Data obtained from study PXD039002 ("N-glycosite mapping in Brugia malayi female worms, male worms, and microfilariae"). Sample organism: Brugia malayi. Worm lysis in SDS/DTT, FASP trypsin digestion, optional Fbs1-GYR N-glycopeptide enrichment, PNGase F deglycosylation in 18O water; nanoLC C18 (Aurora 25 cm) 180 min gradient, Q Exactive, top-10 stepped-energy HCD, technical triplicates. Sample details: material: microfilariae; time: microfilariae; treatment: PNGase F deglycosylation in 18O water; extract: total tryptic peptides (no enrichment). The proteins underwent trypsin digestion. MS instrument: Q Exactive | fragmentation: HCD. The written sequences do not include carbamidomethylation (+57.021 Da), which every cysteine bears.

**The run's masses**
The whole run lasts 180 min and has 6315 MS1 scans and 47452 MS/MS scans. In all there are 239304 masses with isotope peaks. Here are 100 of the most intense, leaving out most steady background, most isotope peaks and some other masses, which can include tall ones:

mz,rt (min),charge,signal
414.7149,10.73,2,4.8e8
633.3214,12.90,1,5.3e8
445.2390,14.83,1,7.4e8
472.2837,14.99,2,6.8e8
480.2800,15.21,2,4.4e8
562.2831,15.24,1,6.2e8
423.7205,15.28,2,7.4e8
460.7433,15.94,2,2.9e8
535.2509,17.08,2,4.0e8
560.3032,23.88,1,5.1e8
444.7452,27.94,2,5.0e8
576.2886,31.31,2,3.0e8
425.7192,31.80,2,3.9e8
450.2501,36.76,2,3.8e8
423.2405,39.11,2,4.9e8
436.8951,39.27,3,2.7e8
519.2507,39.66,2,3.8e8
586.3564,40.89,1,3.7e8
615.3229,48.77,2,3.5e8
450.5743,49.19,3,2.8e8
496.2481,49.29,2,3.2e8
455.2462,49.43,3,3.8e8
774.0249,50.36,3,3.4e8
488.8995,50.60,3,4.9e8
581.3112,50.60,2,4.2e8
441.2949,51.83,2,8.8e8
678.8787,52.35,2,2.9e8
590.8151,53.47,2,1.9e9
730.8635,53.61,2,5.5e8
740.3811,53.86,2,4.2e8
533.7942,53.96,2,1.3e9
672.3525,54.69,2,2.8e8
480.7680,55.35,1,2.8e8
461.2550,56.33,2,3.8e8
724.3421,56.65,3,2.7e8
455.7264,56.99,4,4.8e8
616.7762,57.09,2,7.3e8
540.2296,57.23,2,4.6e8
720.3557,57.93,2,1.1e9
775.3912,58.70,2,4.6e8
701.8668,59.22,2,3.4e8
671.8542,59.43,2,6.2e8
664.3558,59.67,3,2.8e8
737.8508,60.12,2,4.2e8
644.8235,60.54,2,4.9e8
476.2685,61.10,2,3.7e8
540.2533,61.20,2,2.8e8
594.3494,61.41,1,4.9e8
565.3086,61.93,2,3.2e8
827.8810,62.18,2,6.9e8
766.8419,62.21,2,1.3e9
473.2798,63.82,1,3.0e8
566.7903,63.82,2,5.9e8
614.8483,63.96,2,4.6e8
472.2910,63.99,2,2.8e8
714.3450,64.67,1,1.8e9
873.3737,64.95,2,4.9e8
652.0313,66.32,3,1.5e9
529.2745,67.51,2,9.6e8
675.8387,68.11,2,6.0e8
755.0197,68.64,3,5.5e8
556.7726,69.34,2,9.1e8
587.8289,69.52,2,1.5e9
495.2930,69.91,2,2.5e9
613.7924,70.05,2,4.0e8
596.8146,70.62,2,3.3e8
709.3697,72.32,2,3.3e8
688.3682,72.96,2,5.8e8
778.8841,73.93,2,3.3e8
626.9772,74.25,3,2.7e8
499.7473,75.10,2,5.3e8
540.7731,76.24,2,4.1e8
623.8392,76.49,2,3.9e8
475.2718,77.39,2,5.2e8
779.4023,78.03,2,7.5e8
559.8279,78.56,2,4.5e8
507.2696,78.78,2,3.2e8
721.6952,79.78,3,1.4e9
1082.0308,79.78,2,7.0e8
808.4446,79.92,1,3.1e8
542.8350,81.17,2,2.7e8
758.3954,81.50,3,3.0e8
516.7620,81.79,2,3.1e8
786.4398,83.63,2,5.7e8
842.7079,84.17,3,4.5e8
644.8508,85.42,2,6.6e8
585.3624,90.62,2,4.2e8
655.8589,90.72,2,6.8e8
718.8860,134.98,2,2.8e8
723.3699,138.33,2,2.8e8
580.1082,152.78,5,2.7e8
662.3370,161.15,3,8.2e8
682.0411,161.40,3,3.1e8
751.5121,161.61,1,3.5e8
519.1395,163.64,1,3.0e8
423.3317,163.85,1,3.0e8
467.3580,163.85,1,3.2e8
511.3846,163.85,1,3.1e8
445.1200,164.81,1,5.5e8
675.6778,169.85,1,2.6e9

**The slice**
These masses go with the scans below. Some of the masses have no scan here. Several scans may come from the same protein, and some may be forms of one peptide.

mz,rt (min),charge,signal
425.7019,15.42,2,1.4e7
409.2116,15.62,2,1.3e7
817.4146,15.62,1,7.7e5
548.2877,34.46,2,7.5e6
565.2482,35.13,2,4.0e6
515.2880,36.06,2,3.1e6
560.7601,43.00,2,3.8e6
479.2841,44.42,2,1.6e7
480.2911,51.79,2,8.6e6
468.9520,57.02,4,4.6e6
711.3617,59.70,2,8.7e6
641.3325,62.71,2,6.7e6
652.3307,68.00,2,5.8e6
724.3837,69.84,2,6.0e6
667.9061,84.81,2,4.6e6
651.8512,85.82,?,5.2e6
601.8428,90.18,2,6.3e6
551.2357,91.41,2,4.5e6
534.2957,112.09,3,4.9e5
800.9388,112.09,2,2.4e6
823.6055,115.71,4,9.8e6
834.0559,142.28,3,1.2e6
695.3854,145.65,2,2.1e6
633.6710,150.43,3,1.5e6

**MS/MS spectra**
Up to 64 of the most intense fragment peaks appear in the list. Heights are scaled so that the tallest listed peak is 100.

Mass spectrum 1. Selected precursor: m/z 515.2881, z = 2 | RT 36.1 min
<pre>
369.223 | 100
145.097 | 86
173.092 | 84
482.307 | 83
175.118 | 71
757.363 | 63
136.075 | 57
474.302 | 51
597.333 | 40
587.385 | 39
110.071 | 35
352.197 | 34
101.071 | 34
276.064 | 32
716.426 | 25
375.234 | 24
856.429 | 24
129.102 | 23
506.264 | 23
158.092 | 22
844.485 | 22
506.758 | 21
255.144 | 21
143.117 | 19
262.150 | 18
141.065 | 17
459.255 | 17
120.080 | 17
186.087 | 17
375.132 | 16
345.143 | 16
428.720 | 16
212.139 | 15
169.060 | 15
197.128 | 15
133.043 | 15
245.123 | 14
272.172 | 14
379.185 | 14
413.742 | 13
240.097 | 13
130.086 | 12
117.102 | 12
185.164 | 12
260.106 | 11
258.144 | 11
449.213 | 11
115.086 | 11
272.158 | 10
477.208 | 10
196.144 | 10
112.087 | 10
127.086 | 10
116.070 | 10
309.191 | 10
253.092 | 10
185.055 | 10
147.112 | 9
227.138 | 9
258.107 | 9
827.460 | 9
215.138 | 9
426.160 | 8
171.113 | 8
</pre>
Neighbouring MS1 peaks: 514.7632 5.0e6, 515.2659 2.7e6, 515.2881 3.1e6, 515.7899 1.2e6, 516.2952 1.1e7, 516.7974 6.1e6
Leading candidate: ANQEIVLSR (almost certain, 99%)
Source protein: Bm6200, isoform a (Bm6200, A0A0I9N7F2)
Assignments: 101.071 [imm(Q)], 112.087 [imm(R-NH3)], 158.092 [a2], 169.060 [b2-NH3], 175.118 [y1], 186.087 [b2], 245.123 [y2-NH3], 262.150 [y2], 375.234 [y3], 413.742 [y7-H2O²⁺], 426.160 [b4-NH3], 474.302 [y4], 587.385 [y5], 716.426 [y6], 827.460 [y7-NH3], 844.485 [y7]
Likely co-fragmented peptide: TAVCDIPPR (2+), giving 173.092 [b2], 272.158 [b3], 272.172 [y2], 369.223 [y3], 482.307 [y4], 597.333 [y5], 757.363 [y6], 856.429 [y7]

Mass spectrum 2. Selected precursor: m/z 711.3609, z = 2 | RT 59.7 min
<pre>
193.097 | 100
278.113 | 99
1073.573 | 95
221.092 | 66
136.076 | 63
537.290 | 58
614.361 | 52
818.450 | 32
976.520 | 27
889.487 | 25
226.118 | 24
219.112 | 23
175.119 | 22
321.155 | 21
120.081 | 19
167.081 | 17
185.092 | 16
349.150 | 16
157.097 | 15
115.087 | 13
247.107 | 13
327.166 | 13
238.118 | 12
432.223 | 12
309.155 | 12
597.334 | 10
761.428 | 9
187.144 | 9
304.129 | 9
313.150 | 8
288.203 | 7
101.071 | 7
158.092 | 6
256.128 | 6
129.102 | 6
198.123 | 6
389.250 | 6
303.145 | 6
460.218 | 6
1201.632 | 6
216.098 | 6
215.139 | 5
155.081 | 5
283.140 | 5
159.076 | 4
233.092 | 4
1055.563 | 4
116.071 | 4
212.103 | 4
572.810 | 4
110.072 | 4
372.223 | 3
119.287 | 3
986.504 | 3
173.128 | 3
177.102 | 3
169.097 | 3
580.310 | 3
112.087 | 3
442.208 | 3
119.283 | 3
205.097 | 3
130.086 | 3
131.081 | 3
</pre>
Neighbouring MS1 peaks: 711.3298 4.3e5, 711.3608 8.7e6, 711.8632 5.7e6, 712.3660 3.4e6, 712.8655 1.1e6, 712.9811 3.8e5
Leading candidate: GYGAPSAGFPQTIR (almost certain, 99%)
Source protein: DUF1768 domain-containing protein (Bm9204, A0A4E9F275)
Assignments: 101.071 [imm(Q)], 112.087 [imm(R-NH3)], 120.081 [imm(F)], 131.081 [int(SA-CO)], 136.076 [imm(Y)], 157.097 [int(PS-CO)], 158.092 [y1-NH3], 159.076 [int(SA)], 167.081 [int(PS-H2O)], 169.097 [int(AP)], 175.119 [y1], 177.102 [int(GF-CO)], 185.092 [int(PS)], 187.144 [int(TI-CO)], 193.097 [a2], 198.123 [int(PQ-CO)], 205.097 [int(GF)], 215.139 [int(TI)], 216.098 [int(SAG)], 221.092 [b2], 226.118 [int(PQ)], 238.118 [int(APS-H2O)], 256.128 [int(APS)], 278.113 [b3], 288.203 [y2], 309.155 [int(PQT-H2O)], 313.150 [int(GAPS)], 321.155 [a4], 327.166 [int(PQT)], 349.150 [b4], 372.223 [y3-NH3], 389.250 [y3], 460.218 [int(PSAGF)], 537.290 [y10²⁺], 572.810 [y11²⁺], 597.334 [y5-NH3], 614.361 [y5], 761.428 [y6], 818.450 [y7], 889.487 [y8], 976.520 [y9], 1055.563 [y10-H2O], 1073.573 [y10], 1201.632 [y12]

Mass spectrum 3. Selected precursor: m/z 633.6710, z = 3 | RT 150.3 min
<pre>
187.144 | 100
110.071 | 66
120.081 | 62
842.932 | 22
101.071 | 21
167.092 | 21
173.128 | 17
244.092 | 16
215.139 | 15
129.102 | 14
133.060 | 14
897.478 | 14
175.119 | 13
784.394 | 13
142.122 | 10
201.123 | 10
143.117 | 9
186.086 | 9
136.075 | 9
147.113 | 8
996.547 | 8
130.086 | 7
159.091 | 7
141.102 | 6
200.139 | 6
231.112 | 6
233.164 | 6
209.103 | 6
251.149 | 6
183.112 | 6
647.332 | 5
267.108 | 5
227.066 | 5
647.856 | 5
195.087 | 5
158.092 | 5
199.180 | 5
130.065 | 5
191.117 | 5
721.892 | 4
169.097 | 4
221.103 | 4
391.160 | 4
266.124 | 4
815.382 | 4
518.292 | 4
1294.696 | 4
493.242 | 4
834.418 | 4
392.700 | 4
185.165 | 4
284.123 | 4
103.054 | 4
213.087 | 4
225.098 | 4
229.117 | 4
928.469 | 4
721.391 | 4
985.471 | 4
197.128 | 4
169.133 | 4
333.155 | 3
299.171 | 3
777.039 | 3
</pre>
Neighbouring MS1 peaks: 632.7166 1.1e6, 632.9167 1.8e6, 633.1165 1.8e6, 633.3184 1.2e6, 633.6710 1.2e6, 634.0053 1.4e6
Leading candidate: TIDQFANLVLHETLER (almost certain, 99%)
Source protein: U6 snRNA-associated Sm-like protein LSm1 (bma-lsm-1, A0A0K0IZH4)
Assignments: 101.071 [imm(Q)], 110.071 [imm(H)], 120.081 [imm(F)], 158.092 [y1-NH3], 175.119 [y1], 186.086 [int(AN)], 187.144 [a2], 197.128 [b2-H2O], 201.123 [int(ID-CO)], 215.139 [b2], 229.117 [int(ID)], 244.092 [int(DQ)], 251.149 [int(LH)], 267.108 [int(HE)], 299.171 [int(ANL)], 333.155 [int(FAN)], 391.160 [int(DQF)], 392.700 [y6²⁺], 518.292 [y4], 647.332 [y5], 647.856 [y11²⁺], 721.391 [y12²⁺], 721.892 [y12²⁺ M+1], 784.394 [y6], 834.418 [y14-NH3²⁺], 842.932 [y14²⁺], 897.478 [y7], 996.547 [y8], 1294.696 [y11]

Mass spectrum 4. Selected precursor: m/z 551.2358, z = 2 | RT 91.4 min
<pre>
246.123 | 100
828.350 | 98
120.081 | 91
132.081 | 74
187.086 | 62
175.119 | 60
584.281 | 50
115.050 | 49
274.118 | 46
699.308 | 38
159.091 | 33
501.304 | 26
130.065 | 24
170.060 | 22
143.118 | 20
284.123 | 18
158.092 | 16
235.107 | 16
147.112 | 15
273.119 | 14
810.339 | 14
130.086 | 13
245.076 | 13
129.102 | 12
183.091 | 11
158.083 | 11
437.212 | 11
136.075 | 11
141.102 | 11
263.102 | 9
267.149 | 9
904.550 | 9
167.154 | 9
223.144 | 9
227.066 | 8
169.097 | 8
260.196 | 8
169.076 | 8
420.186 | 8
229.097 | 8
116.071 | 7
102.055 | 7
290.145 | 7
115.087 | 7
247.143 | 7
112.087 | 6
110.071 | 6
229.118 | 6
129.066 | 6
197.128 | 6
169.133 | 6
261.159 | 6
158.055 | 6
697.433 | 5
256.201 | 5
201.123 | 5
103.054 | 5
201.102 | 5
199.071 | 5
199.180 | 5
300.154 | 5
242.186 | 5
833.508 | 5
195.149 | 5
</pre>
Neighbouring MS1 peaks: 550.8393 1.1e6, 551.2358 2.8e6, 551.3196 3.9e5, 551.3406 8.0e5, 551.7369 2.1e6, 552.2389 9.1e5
Leading candidate: SWEDFFDR (almost certain, 99%)
Source protein: Apoptosis regulator proteins, Bcl-2 family protein (Bma-ced-9.2, A0A0K0JJQ2)
Assignments: 102.055 [imm(E)], 112.087 [imm(R-NH3)], 120.081 [imm(F)], 158.092 [y1-NH3], 159.091 [imm(W)], 175.119 [y1], 227.066 [int(ED-H2O)], 235.107 [int(DF-CO)], 245.076 [int(ED)], 246.123 [a2], 263.102 [int(DF)], 273.119 [y2-NH3], 274.118 [b2], 290.145 [y2], 420.186 [y3-NH3], 437.212 [y3], 584.281 [y4], 699.308 [y5], 810.339 [y6-H2O], 828.350 [y6]

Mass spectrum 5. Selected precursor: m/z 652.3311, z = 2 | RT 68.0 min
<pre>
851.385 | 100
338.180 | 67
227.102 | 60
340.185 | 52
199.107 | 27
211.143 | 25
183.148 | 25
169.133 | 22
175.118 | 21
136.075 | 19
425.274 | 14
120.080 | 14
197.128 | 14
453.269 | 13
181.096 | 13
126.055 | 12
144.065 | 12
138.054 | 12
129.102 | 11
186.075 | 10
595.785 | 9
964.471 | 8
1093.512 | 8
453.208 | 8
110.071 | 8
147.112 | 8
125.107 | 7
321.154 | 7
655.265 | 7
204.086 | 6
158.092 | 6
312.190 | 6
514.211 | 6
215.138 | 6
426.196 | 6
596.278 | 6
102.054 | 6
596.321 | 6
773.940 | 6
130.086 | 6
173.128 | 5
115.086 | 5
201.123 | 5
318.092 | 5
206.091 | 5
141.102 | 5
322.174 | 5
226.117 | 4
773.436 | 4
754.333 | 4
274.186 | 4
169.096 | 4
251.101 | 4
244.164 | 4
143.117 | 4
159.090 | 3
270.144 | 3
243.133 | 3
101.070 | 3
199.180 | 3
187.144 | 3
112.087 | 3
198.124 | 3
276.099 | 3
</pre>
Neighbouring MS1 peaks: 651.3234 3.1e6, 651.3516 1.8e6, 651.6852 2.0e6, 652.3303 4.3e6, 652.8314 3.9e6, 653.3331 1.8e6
Leading candidate: LPEIPVSDDYR (almost certain, 99%)
Source protein: Apoptosis regulator proteins, Bcl-2 family protein (Bma-ced-9.2, A0A0K0JJQ2)
Assignments: 102.054 [imm(E)], 112.087 [imm(R-NH3)], 136.075 [imm(Y)], 158.092 [y1-NH3], 169.133 [int(PV-CO)], 175.118 [y1], 183.148 [a2], 197.128 [int(PV)], 199.107 [int(PE-CO)], 211.143 [b2], 215.138 [int(EI-CO)], 227.102 [int(PE)], 243.133 [int(EI)], 312.190 [a3], 318.092 [int(SDD)], 321.154 [y2-NH3], 322.174 [b3-H2O], 338.180 [y2], 340.185 [b3], 425.274 [a4], 426.196 [y7²⁺], 453.208 [y3], 453.269 [b4], 514.211 [int(PVSDD)], 595.785 [y10²⁺], 655.265 [y5], 754.333 [y6], 851.385 [y7], 964.471 [y8], 1093.512 [y9]

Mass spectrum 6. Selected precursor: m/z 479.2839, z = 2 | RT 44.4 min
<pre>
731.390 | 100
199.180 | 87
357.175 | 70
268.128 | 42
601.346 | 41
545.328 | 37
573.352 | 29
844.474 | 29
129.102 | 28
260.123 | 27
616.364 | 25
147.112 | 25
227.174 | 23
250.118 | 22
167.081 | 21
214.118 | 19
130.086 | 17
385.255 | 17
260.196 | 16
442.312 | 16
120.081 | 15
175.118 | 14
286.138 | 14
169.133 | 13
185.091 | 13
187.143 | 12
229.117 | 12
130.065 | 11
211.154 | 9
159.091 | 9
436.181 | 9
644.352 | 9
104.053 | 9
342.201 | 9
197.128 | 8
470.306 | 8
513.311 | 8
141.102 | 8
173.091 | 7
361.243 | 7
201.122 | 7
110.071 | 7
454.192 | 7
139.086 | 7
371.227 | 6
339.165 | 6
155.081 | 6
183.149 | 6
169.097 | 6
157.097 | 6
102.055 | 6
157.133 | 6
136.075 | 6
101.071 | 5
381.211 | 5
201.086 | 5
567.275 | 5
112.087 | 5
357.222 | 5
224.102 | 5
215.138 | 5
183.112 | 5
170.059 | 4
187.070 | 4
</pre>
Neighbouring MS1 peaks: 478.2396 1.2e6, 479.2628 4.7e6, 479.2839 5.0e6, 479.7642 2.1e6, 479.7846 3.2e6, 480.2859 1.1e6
Leading candidate: ILDAPSTIK (almost certain, 99%)
Source protein: DUF1768 domain-containing protein (Bm9204, A0A4E9F275)
Assignments: 129.102 [y1-H2O], 130.086 [y1-NH3], 147.112 [y1], 199.180 [a2], 227.174 [b2], 260.196 [y2], 268.128 [int(PST-H2O)], 286.138 [int(PST)], 342.201 [b3], 357.175 [int(APST)], 361.243 [y3], 545.328 [y5], 616.364 [y6], 731.390 [y7], 844.474 [y8]

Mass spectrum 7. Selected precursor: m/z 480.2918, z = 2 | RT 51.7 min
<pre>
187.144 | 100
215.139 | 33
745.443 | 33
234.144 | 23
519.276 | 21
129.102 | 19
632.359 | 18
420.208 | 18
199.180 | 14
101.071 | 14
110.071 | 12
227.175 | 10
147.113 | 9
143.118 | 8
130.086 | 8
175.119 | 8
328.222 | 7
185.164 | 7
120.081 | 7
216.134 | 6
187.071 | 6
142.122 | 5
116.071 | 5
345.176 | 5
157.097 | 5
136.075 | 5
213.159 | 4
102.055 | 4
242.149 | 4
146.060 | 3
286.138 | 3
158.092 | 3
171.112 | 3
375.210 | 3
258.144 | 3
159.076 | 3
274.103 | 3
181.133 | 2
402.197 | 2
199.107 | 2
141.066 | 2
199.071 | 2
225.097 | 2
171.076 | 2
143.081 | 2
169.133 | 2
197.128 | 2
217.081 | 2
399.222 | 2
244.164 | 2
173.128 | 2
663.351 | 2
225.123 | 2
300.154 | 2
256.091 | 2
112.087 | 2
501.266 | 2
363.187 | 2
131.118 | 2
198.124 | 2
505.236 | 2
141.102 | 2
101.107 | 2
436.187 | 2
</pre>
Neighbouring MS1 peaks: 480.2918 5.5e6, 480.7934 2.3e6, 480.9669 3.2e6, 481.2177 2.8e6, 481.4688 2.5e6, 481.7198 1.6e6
Leading candidate: TLLLVGESK (almost certain, 99%)
Source protein: L-2-hydroxyglutarate dehydrogenase, mitochondrial (Bm6576, A0A4E9FV65)
Assignments: 101.107 [imm(K)], 102.055 [imm(E)], 129.102 [y1-H2O], 130.086 [y1-NH3], 147.113 [y1], 157.097 [int(VG)], 159.076 [int(GE-CO)], 185.164 [int(LV-CO)], 187.071 [int(GE)], 187.144 [a2], 197.128 [b2-H2O], 199.071 [int(ES-H2O)], 199.180 [int(LL-CO)], 213.159 [int(LV)], 215.139 [b2], 216.134 [y2-H2O], 217.081 [int(ES)], 227.175 [int(LL)], 234.144 [y2], 256.091 [int(GES-H2O)], 274.103 [int(GES)], 286.138 [int(VGE)], 328.222 [b3], 345.176 [y3-H2O], 363.187 [y3], 399.222 [int(LVGE)], 402.197 [y4-H2O], 420.208 [y4], 501.266 [y5-H2O], 519.276 [y5], 632.359 [y6], 745.443 [y7]

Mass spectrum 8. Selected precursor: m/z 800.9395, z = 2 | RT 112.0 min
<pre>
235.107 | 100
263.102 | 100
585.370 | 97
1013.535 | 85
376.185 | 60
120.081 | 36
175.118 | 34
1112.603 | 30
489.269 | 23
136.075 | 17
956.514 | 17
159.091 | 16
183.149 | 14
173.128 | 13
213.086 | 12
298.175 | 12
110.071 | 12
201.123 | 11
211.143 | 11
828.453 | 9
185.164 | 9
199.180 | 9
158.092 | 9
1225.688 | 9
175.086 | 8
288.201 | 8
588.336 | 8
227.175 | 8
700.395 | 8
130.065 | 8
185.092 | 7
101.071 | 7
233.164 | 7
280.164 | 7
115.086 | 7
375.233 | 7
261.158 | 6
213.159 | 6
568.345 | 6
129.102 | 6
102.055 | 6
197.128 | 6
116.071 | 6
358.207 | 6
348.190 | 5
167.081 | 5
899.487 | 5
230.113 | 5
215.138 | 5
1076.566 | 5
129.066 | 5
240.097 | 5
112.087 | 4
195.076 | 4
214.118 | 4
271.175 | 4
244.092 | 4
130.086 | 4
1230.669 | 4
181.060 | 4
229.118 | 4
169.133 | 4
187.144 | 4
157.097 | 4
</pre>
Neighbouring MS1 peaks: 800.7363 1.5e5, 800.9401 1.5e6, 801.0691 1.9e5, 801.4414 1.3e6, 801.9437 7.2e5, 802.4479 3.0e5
Leading candidate: DFILVGGAQDPLSLR (almost certain, 99%)
Source protein: DUF1768 domain-containing protein (Bm9204, A0A4E9F275)
Assignments: 101.071 [imm(Q)], 112.087 [imm(R-NH3)], 120.081 [imm(F)], 129.066 [int(GA)], 129.102 [int(VG-CO)], 157.097 [int(VG)], 158.092 [y1-NH3], 173.128 [int(LS-CO)], 175.118 [y1], 183.149 [int(PL-CO)], 185.092 [int(DP-CO)], 185.164 [int(LV-CO)], 199.180 [int(IL-CO)], 201.123 [int(LS)], 211.143 [int(PL)], 213.086 [int(DP)], 213.159 [int(LV)], 214.118 [int(VGG)], 227.175 [int(IL)], 233.164 [int(FI-CO)], 235.107 [a2], 244.092 [int(QD)], 261.158 [int(FI)], 263.102 [b2], 271.175 [y2-NH3], 280.164 [int(PLS-H2O)], 288.201 [y2], 298.175 [int(PLS)], 348.190 [a3], 358.207 [y3-NH3], 375.233 [y3], 376.185 [b3], 489.269 [b4], 568.345 [y5-NH3], 585.370 [y5], 588.336 [b5], 700.395 [y6], 828.453 [y7], 899.487 [y8], 956.514 [y9], 1013.535 [y10], 1112.603 [y11], 1225.688 [y12]

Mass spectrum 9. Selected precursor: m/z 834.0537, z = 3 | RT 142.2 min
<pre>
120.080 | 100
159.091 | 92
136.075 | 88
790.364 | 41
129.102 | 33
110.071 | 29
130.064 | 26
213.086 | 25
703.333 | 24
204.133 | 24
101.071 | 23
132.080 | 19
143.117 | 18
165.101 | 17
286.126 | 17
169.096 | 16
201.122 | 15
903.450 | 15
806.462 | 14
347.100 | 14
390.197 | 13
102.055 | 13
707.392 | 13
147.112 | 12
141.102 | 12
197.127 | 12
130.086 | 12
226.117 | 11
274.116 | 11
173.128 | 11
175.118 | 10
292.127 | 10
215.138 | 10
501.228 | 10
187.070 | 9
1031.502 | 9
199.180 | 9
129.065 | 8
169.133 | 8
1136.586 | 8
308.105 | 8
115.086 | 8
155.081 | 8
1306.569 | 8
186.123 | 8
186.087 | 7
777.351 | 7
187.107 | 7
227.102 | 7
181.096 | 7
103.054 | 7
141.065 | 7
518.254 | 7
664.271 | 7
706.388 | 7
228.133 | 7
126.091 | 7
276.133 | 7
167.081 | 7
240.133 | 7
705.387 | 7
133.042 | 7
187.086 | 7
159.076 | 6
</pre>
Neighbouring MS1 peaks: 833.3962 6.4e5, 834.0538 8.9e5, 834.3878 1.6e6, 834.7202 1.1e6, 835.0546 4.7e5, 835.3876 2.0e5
Leading candidate: GIFCGEIIDDWYQLSGQQGEGK (almost certain, 99%)
Source protein: BMA-TLI-1, isoform a (bma-tli-1, A0A0J9Y7X6)
Assignments: 101.071 [imm(Q)], 102.055 [imm(E)], 120.080 [imm(F)], 129.102 [y1-H2O], 130.086 [y1-NH3], 133.042 [imm(C(cam))], 136.075 [imm(Y)], 143.117 [a2], 147.112 [y1], 159.076 [int(GE-CO)], 159.091 [imm(W)], 173.128 [int(LS-CO)], 186.087 [int(GQ)], 186.123 [y2-H2O], 187.070 [int(GE)], 187.086 [y4-NH3²⁺], 187.107 [y2-NH3], 201.122 [int(LS)], 204.133 [y2], 292.127 [int(YQ)], 308.105 [int(FC)], 347.100 [int(CGE)], 390.197 [y4], 501.228 [y5-NH3], 518.254 [y5], 664.271 [b6], 703.333 [y7], 777.351 [b7], 790.364 [y8], 903.450 [y9], 1031.502 [y10], 1306.569 [b11]

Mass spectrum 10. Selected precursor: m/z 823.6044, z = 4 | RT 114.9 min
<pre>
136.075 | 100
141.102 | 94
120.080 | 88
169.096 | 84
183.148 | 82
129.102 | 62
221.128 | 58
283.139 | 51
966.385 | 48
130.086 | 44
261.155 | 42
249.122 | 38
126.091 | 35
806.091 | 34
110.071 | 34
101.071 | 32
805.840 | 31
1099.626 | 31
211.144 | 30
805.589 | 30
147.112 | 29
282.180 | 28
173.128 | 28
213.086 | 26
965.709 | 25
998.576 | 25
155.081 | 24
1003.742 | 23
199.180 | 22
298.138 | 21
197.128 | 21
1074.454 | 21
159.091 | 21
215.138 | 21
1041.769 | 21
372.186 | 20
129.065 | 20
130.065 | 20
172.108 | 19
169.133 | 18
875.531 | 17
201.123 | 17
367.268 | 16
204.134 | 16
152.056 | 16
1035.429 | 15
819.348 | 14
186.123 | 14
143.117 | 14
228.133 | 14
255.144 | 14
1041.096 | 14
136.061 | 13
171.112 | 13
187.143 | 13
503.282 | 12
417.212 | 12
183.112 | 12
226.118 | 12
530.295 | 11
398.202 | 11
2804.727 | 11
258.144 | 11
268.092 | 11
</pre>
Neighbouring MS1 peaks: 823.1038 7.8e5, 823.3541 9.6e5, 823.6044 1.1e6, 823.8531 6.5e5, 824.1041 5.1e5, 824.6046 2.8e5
Leading candidate: no reliable match

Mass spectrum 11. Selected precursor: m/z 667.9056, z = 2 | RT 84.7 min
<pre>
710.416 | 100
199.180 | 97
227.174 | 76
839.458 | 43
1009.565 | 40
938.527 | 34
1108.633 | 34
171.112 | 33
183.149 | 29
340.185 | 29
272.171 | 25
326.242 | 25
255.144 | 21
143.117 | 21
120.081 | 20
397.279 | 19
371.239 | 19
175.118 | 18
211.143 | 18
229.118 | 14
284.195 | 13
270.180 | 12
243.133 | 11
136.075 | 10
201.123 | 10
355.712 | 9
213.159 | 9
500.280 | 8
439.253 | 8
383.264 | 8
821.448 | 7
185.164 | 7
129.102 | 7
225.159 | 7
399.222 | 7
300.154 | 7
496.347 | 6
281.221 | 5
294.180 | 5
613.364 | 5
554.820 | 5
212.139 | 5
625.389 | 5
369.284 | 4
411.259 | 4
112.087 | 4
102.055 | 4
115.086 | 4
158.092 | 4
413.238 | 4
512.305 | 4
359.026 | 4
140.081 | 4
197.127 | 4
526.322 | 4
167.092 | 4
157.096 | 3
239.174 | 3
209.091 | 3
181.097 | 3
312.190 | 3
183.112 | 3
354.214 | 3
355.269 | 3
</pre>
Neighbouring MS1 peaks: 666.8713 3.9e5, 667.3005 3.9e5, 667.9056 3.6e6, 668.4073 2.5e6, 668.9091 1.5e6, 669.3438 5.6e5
Leading candidate: LIVAVEPIEVPR (almost certain, 99%)
Source protein: L-2-hydroxyglutarate dehydrogenase, mitochondrial (Bm6576, A0A4E9FV65)
Assignments: 102.055 [imm(E)], 112.087 [imm(R-NH3)], 143.117 [int(VA-CO)], 158.092 [y1-NH3], 171.112 [int(VA)], 175.118 [y1], 183.149 [int(PI-CO)], 185.164 [int(IV-CO)], 197.127 [int(VP)], 199.180 [a2], 201.123 [int(VE-CO)], 211.143 [int(PI)], 213.159 [int(IV)], 227.174 [b2], 229.118 [int(VE)], 243.133 [int(IE)], 255.144 [y2-NH3], 270.180 [int(VAV)], 272.171 [y2], 284.195 [int(IVA)], 300.154 [int(AVE)], 326.242 [b3], 340.185 [int(EPI)], 354.214 [y3-NH3], 355.712 [y6²⁺], 369.284 [a4], 371.239 [y3], 383.264 [int(IVAV)], 397.279 [b4], 399.222 [int(VAVE)], 439.253 [int(VEPI)], 496.347 [b5], 500.280 [y4], 554.820 [y10²⁺], 613.364 [y5], 625.389 [b6], 710.416 [y6], 821.448 [y7-H2O], 839.458 [y7], 938.527 [y8], 1009.565 [y9], 1108.633 [y10]

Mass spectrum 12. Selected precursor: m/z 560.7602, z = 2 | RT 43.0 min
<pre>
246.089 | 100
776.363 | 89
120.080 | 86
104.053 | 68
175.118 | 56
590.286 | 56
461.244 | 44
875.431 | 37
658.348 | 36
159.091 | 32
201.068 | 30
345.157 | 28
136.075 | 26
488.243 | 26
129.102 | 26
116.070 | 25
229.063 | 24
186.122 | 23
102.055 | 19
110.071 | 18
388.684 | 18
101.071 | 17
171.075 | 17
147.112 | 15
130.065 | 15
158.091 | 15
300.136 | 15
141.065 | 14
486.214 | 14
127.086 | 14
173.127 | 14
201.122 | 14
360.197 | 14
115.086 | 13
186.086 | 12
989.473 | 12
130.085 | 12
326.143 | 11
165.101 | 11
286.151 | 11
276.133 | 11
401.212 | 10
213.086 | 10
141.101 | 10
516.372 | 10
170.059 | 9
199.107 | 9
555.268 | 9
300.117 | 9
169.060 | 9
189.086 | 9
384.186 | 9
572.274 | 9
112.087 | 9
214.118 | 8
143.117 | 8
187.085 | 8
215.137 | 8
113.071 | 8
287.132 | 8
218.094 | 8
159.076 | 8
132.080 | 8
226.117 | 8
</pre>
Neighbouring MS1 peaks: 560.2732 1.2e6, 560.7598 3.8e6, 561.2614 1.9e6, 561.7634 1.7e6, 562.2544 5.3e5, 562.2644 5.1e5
Leading candidate: MNVWETGQR (highly likely, 90%)
Source protein: DUF1768 domain-containing protein (Bm9204, A0A4E9F275)
Assignments: 101.071 [imm(Q)], 102.055 [imm(E)], 104.053 [imm(M)], 112.087 [imm(R-NH3)], 141.065 [int(TG-H2O)], 158.091 [y1-NH3], 159.076 [int(TG)], 159.091 [imm(W)], 175.118 [y1], 186.086 [int(GQ)], 186.122 [int(NV-CO)], 214.118 [int(NV)], 218.094 [a2], 229.063 [b2-NH3], 246.089 [b2], 286.151 [y2-NH3], 287.132 [y5-NH3²⁺], 345.157 [b3], 360.197 [y3], 388.684 [y6²⁺], 461.244 [y4], 572.274 [y5-H2O], 590.286 [y5], 776.363 [y6], 875.431 [y7], 989.473 [y8]

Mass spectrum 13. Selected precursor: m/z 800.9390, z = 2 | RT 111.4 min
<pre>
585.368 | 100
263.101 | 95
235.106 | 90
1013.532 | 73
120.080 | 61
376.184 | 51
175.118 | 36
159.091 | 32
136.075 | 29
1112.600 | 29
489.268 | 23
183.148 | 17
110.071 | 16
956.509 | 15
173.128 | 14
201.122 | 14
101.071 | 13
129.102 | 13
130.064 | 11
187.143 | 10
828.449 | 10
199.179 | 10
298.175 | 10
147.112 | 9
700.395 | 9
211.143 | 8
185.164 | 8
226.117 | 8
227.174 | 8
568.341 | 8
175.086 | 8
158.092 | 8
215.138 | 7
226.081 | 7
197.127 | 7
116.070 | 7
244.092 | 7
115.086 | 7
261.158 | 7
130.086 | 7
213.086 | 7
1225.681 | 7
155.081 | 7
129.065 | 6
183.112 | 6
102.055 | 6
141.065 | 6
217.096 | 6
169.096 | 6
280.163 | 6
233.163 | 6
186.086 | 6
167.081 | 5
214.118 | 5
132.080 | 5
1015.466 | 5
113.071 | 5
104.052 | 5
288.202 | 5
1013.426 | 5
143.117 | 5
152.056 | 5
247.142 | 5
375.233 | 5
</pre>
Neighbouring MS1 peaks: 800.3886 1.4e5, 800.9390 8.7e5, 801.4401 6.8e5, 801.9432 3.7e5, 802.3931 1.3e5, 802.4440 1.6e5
Same precursor as scan 8. Shared peaks include scan 8's y3, y5, y6, y7, y9, y10, y11 and y12.
Leading candidate: DFILVGGAQDPLSLR (almost certain, 99%)
Source protein: DUF1768 domain-containing protein (Bm9204, A0A4E9F275)
Assignments: 101.071 [imm(Q)], 120.080 [imm(F)], 129.065 [int(GA)], 158.092 [y1-NH3], 173.128 [int(LS-CO)], 175.118 [y1], 183.112 [int(LS-H2O)], 183.148 [int(PL-CO)], 186.086 [int(GGA)], 199.179 [int(IL-CO)], 201.122 [int(LS)], 211.143 [int(PL)], 213.086 [int(DP)], 214.118 [int(VGG)], 227.174 [int(IL)], 233.163 [int(FI-CO)], 235.106 [a2], 244.092 [int(QD)], 261.158 [int(FI)], 263.101 [b2], 280.163 [int(PLS-H2O)], 288.202 [y2], 298.175 [int(PLS)], 375.233 [y3], 376.184 [b3], 489.268 [b4], 568.341 [y5-NH3], 585.368 [y5], 700.395 [y6], 828.449 [y7], 956.509 [y9], 1013.532 [y10], 1112.600 [y11], 1225.681 [y12]

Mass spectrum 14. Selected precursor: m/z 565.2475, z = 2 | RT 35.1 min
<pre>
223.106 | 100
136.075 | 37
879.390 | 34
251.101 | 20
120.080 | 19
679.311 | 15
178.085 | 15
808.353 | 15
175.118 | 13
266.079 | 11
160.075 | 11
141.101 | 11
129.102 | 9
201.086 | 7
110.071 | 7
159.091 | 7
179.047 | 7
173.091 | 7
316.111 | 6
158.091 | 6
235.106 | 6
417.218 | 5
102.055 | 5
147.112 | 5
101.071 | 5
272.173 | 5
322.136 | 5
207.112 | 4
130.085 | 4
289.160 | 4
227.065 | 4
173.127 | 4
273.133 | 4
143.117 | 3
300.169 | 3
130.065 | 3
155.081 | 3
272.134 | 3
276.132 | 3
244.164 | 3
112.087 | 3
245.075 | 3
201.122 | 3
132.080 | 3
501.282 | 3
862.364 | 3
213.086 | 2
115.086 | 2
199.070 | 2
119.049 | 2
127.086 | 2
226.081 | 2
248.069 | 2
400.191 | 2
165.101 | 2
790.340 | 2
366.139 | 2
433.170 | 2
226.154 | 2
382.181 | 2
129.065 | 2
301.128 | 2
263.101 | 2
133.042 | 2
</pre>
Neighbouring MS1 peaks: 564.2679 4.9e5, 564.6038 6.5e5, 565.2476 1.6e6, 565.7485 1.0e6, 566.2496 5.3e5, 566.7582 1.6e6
Leading candidate: SYAEDFQNR (almost certain, 99%)
Source protein: L-2-hydroxyglutarate dehydrogenase, mitochondrial (Bm6576, A0A4E9FV65)
Assignments: 101.071 [imm(Q)], 102.055 [imm(E)], 112.087 [imm(R-NH3)], 120.080 [imm(F)], 136.075 [imm(Y)], 158.091 [y1-NH3], 173.091 [int(AE-CO)], 175.118 [y1], 201.086 [int(AE)], 207.112 [int(YA-CO)], 223.106 [a2], 227.065 [int(ED-H2O)], 235.106 [int(YA)], 245.075 [int(ED)], 251.101 [b2], 263.101 [int(DF)], 272.134 [y2-NH3], 276.132 [int(FQ)], 289.160 [y2], 316.111 [int(AED)], 322.136 [b3], 400.191 [y3-NH3], 417.218 [y3], 433.170 [b4-H2O], 679.311 [y5], 790.340 [y6-H2O], 808.353 [y6], 862.364 [y7-NH3], 879.390 [y7]

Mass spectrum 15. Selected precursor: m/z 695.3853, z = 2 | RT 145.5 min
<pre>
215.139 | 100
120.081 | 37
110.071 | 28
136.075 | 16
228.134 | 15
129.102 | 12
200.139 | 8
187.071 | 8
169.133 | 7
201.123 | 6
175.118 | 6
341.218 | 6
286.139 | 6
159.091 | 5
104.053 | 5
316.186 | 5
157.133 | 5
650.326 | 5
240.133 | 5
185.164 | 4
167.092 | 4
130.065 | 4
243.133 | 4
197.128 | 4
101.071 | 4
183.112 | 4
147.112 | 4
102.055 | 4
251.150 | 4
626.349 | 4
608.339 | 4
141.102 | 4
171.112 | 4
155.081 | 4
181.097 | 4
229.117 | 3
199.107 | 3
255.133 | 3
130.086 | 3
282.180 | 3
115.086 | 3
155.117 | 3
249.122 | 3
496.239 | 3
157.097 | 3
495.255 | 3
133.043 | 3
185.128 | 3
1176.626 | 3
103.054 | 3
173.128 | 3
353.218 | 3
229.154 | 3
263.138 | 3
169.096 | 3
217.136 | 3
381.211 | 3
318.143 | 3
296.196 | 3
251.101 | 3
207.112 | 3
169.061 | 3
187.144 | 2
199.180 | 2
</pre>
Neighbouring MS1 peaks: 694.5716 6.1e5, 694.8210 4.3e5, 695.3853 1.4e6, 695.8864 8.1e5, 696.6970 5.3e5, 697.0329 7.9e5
Leading candidate: EGVINLITSFTPV (highly likely, 90%)
Source protein: BMA-TLI-1, isoform a (bma-tli-1, A0A0J9Y7X6)
Assignments: 102.055 [a1], 120.081 [imm(F)], 129.102 [int(GV-CO)], 157.097 [int(GV)], 169.061 [b2-H2O], 171.112 [int(TP-CO)], 181.097 [int(TP-H2O)], 187.071 [b2], 197.128 [y2-H2O], 199.107 [int(TP)], 200.139 [int(IN-CO)], 215.139 [y2], 228.134 [int(IN)], 249.122 [int(FT)], 286.139 [b3], 316.186 [y3], 341.218 [int(INL)], 381.211 [b4-H2O], 495.255 [b5-H2O], 496.239 [b5-NH3], 608.339 [b6-H2O], 626.349 [b6]

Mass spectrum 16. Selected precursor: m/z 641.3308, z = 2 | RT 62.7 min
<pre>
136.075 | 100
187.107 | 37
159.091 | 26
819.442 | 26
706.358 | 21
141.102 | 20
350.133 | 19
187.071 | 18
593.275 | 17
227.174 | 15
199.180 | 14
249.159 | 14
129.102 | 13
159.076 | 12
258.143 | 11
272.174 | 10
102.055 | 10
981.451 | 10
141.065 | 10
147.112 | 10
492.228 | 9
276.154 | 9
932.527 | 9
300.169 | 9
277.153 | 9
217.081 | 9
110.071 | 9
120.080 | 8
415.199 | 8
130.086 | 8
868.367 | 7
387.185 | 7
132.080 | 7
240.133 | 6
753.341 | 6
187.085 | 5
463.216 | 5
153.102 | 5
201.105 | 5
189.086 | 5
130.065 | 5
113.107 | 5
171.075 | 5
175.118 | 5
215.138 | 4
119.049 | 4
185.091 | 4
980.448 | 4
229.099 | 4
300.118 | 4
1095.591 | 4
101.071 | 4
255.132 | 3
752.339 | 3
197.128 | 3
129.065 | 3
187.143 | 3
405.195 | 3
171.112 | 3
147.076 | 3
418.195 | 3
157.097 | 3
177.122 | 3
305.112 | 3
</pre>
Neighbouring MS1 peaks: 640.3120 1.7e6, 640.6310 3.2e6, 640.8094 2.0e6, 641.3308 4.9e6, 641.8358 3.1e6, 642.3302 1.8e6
Leading candidate: GEYLLLTSEEK (almost certain, 99%)
Source protein: L-2-hydroxyglutarate dehydrogenase, mitochondrial (Bm6576, A0A4E9FV65)
Assignments: 102.055 [imm(E)], 129.102 [y1-H2O], 130.086 [y1-NH3], 136.075 [imm(Y)], 147.112 [y1], 159.076 [a2], 171.075 [int(TS-H2O)], 187.071 [b2], 187.143 [int(LT-CO)], 189.086 [int(TS)], 197.128 [int(LT-H2O)], 199.180 [int(LL-CO)], 215.138 [int(LT)], 217.081 [int(SE)], 227.174 [int(LL)], 249.159 [int(YL-CO)], 258.143 [y2-H2O], 276.154 [y2], 277.153 [int(YL)], 350.133 [b3], 387.185 [y3-H2O], 405.195 [y3], 463.216 [b4], 492.228 [y4], 593.275 [y5], 706.358 [y6], 819.442 [y7], 932.527 [y8], 1095.591 [y9]

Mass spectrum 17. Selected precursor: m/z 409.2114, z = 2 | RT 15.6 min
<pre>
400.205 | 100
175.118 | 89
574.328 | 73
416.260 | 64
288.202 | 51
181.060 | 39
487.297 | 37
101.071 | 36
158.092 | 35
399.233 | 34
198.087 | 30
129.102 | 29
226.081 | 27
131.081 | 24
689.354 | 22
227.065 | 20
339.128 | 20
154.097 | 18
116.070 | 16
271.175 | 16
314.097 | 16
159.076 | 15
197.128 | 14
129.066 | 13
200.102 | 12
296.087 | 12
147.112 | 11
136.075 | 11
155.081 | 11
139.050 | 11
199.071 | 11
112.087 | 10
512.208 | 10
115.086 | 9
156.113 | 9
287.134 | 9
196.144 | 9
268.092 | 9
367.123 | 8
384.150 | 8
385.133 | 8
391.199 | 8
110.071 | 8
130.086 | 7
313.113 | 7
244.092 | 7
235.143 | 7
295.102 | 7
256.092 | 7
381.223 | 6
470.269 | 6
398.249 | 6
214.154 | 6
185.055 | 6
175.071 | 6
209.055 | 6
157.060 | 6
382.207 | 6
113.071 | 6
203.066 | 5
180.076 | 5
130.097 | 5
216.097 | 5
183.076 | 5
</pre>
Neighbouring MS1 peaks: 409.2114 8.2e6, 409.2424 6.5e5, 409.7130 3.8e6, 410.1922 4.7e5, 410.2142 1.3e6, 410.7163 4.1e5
Leading candidate: QDSAQIR (almost certain, 99%)
Source protein: DUF1768 domain-containing protein (Bm9204, A0A4E9F275)
Assignments: 101.071 [a1], 112.087 [imm(R-NH3)], 131.081 [int(SA-CO)], 158.092 [y1-NH3], 159.076 [int(SA)], 175.071 [int(DS-CO)], 175.118 [y1], 185.055 [int(DS-H2O)], 200.102 [int(AQ)], 203.066 [int(DS)], 216.097 [a2], 226.081 [b2-H2O], 227.065 [b2-NH3], 244.092 [b2], 271.175 [y2-NH3], 287.134 [int(SAQ)], 288.202 [y2], 313.113 [b3-H2O], 314.097 [b3-NH3], 384.150 [b4-H2O], 385.133 [b4-NH3], 398.249 [y3-H2O], 399.233 [y3-NH3], 400.205 [p-H2O²⁺], 416.260 [y3], 470.269 [y4-NH3], 487.297 [y4], 512.208 [b5-H2O], 574.328 [y5], 689.354 [y6]

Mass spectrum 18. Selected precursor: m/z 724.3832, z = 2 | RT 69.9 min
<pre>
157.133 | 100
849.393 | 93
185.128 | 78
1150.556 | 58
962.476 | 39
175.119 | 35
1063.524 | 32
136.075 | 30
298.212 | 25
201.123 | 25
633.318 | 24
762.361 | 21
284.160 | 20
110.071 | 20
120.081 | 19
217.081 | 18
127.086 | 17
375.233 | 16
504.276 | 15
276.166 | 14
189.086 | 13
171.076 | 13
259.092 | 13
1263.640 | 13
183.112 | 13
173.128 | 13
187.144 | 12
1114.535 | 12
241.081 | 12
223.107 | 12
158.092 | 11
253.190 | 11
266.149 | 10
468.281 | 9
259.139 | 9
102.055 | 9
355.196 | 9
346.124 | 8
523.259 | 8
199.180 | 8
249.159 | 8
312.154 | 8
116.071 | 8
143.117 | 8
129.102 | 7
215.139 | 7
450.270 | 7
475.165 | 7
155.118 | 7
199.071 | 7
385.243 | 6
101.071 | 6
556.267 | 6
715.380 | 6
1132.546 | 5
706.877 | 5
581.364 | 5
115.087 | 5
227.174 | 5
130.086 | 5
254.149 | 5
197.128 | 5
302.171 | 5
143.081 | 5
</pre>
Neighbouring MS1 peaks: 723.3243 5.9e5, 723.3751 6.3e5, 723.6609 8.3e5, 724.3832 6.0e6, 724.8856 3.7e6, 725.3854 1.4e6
Leading candidate: ALLSTLSEEEVTR (almost certain, 99%)
Source protein: BMA-PRP-4, isoform b (bma-prp-4, A0A0J9Y537)
Assignments: 102.055 [imm(E)], 157.133 [a2], 158.092 [y1-NH3], 171.076 [int(ST-H2O)], 173.128 [int(LS-CO)], 175.119 [y1], 183.112 [int(LS-H2O)], 185.128 [b2], 187.144 [int(TL-CO)], 189.086 [int(ST)], 197.128 [int(TL-H2O)], 199.071 [int(SE-H2O)], 199.180 [int(LL-CO)], 201.123 [int(LS)], 215.139 [int(TL)], 217.081 [int(SE)], 227.174 [int(LL)], 241.081 [int(EE-H2O)], 259.092 [int(EE)], 259.139 [y2-NH3], 276.166 [y2], 284.160 [int(LST-H2O)], 298.212 [b3], 302.171 [int(LST)], 346.124 [int(SEE)], 375.233 [y3], 385.243 [b4], 468.281 [b5-H2O], 475.165 [int(SEEE)], 504.276 [y4], 523.259 [y9-H2O²⁺], 581.364 [b6-H2O], 633.318 [y5], 715.380 [p-H2O²⁺], 762.361 [y6], 849.393 [y7], 962.476 [y8], 1063.524 [y9], 1132.546 [y10-H2O], 1150.556 [y10], 1263.640 [y11]

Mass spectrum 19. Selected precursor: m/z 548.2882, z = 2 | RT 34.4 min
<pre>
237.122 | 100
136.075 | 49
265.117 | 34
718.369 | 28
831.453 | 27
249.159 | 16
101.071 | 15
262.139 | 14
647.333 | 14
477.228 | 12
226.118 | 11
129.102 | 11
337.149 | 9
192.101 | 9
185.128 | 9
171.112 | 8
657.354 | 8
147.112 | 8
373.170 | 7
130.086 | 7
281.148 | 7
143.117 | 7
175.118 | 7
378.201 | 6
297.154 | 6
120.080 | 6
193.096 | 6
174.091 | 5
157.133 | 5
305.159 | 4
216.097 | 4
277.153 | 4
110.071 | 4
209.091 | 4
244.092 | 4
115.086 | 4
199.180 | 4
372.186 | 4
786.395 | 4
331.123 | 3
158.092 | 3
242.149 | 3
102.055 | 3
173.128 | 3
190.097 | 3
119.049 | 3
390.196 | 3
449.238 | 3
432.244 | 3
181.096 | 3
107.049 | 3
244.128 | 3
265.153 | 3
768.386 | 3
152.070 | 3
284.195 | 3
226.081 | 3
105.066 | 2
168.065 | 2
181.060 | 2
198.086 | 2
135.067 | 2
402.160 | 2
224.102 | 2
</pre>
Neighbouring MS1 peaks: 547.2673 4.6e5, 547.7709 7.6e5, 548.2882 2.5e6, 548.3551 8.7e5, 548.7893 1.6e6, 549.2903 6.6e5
Leading candidate: TYIAVASQDK (almost certain, 99%)
Source protein: DUF1768 domain-containing protein (Bm9204, A0A4E9F275)
Assignments: 101.071 [imm(Q)], 129.102 [y1-H2O], 130.086 [y1-NH3], 136.075 [imm(Y)], 143.117 [int(AV-CO)], 147.112 [y1], 157.133 [int(IA-CO)], 171.112 [int(AV)], 185.128 [int(IA)], 198.086 [int(SQ-H2O)], 216.097 [int(SQ)], 237.122 [a2], 242.149 [int(AVA)], 244.092 [int(QD)], 244.128 [y2-H2O], 249.159 [int(YI-CO)], 262.139 [y2], 265.117 [b2], 277.153 [int(YI)], 284.195 [int(IAV)], 331.123 [int(SQD)], 372.186 [y3-H2O], 373.170 [y3-NH3], 378.201 [b3], 390.196 [y3], 402.160 [int(ASQD)], 449.238 [b4], 477.228 [y4], 647.333 [y6], 718.369 [y7], 831.453 [y8]

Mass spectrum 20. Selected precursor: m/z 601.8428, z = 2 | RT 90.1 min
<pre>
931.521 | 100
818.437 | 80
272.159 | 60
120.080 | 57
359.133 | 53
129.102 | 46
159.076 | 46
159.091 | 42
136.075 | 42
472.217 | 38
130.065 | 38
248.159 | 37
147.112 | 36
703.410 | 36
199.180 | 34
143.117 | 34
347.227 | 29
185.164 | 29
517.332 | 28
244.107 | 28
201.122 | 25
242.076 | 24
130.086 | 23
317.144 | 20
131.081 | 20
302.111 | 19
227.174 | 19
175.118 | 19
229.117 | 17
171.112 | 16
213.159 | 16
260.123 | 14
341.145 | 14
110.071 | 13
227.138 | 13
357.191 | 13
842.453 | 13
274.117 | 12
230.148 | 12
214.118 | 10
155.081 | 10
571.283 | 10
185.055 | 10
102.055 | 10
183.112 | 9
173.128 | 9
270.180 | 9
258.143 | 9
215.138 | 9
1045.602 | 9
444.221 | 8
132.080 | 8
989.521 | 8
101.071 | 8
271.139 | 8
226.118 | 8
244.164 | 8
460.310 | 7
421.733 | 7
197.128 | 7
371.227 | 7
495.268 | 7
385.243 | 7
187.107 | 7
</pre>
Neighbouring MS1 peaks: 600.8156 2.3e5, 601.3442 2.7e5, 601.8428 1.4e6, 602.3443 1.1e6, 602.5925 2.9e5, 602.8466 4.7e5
Leading candidate: TGIIDWGLVTK (almost certain, 99%)
Source protein: L-2-hydroxyglutarate dehydrogenase, mitochondrial (Bm6576, A0A4E9FV65)
Assignments: 129.102 [y1-H2O], 130.086 [y1-NH3], 131.081 [a2], 143.117 [int(GI-CO)], 147.112 [y1], 159.076 [b2], 159.091 [imm(W)], 171.112 [int(GI)], 173.128 [int(VT-CO)], 183.112 [int(VT-H2O)], 185.164 [int(LV-CO)], 199.180 [int(II-CO)], 201.122 [int(VT)], 213.159 [int(LV)], 227.174 [int(II)], 229.117 [int(ID)], 230.148 [y2-H2O], 244.107 [int(WG)], 244.164 [a3], 248.159 [y2], 270.180 [int(GLV)], 272.159 [b3], 274.117 [int(DW-CO)], 302.111 [int(DW)], 347.227 [y3], 357.191 [int(WGL)], 359.133 [int(DWG)], 371.227 [int(GLVT)], 385.243 [b4], 460.310 [y4], 472.217 [int(IDWG)], 517.332 [y5], 703.410 [y6], 818.437 [y7], 931.521 [y8]

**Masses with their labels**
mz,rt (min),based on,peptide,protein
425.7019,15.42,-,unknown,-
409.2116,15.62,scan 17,QDSAQIR,DUF1768 domain-containing protein (A0A4E9F275)
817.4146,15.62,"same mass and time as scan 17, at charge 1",QDSAQIR,DUF1768 domain-containing protein (A0A4E9F275)
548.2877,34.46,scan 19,TYIAVASQDK,DUF1768 domain-containing protein (A0A4E9F275)
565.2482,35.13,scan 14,SYAEDFQNR,"L-2-hydroxyglutarate dehydrogenase, mitochondrial (A0A4E9FV65)"
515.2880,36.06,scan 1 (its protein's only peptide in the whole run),ANQEIVLSR,"Bm6200, isoform a (A0A0I9N7F2) (rests on one peptide)"
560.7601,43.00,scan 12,MNVWETGQR,DUF1768 domain-containing protein (A0A4E9F275)
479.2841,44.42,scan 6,ILDAPSTIK,DUF1768 domain-containing protein (A0A4E9F275)
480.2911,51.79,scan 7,TLLLVGESK,"L-2-hydroxyglutarate dehydrogenase, mitochondrial (A0A4E9FV65)"
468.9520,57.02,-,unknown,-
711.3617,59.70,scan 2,GYGAPSAGFPQTIR,DUF1768 domain-containing protein (A0A4E9F275)
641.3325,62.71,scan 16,GEYLLLTSEEK,"L-2-hydroxyglutarate dehydrogenase, mitochondrial (A0A4E9FV65)"
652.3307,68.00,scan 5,LPEIPVSDDYR,Bma-ced-9.2
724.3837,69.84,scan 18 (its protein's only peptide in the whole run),ALLSTLSEEEVTR,bma-prp-4 (rests on one peptide)
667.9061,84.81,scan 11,LIVAVEPIEVPR,"L-2-hydroxyglutarate dehydrogenase, mitochondrial (A0A4E9FV65)"
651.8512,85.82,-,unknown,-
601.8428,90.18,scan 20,TGIIDWGLVTK,"L-2-hydroxyglutarate dehydrogenase, mitochondrial (A0A4E9FV65)"
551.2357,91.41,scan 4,SWEDFFDR,Bma-ced-9.2
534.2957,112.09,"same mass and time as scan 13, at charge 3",DFILVGGAQDPLSLR,DUF1768 domain-containing protein (A0A4E9F275)
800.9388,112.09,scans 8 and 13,DFILVGGAQDPLSLR,DUF1768 domain-containing protein (A0A4E9F275)
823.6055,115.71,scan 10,unknown,-
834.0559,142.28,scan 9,GIFCGEIIDDWYQLSGQQGEGK,bma-tli-1
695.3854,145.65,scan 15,EGVINLITSFTPV,bma-tli-1
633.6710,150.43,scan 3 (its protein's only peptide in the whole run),TIDQFANLVLHETLER,bma-lsm-1 (rests on one peptide)

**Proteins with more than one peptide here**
- Scans 2, 6, 8, 12, 13, 17 and 19: 6 peptides of DUF1768 domain-containing protein (Bm9204, A0A4E9F275). These scans cover residues 69-75, 143-157, 194-202, 223-231, 250-259 and 351-364 of its 365 residues.
- Scans 4 and 5: 2 peptides of Apoptosis regulator proteins, Bcl-2 family protein (Bma-ced-9.2, A0A0K0JJQ2). These scans cover residues 53-63 and 172-179 of its 232 residues.
- Scans 7, 11, 14, 16 and 20: 5 peptides of L-2-hydroxyglutarate dehydrogenase, mitochondrial (Bm6576, A0A4E9FV65). These scans cover residues 129-140, 182-201, 213-221 and 275-285 of its 488 residues.
- Scans 9 and 15: 2 peptides of BMA-TLI-1, isoform a (bma-tli-1, A0A0J9Y7X6). These scans cover residues 176-210 of its 210 residues.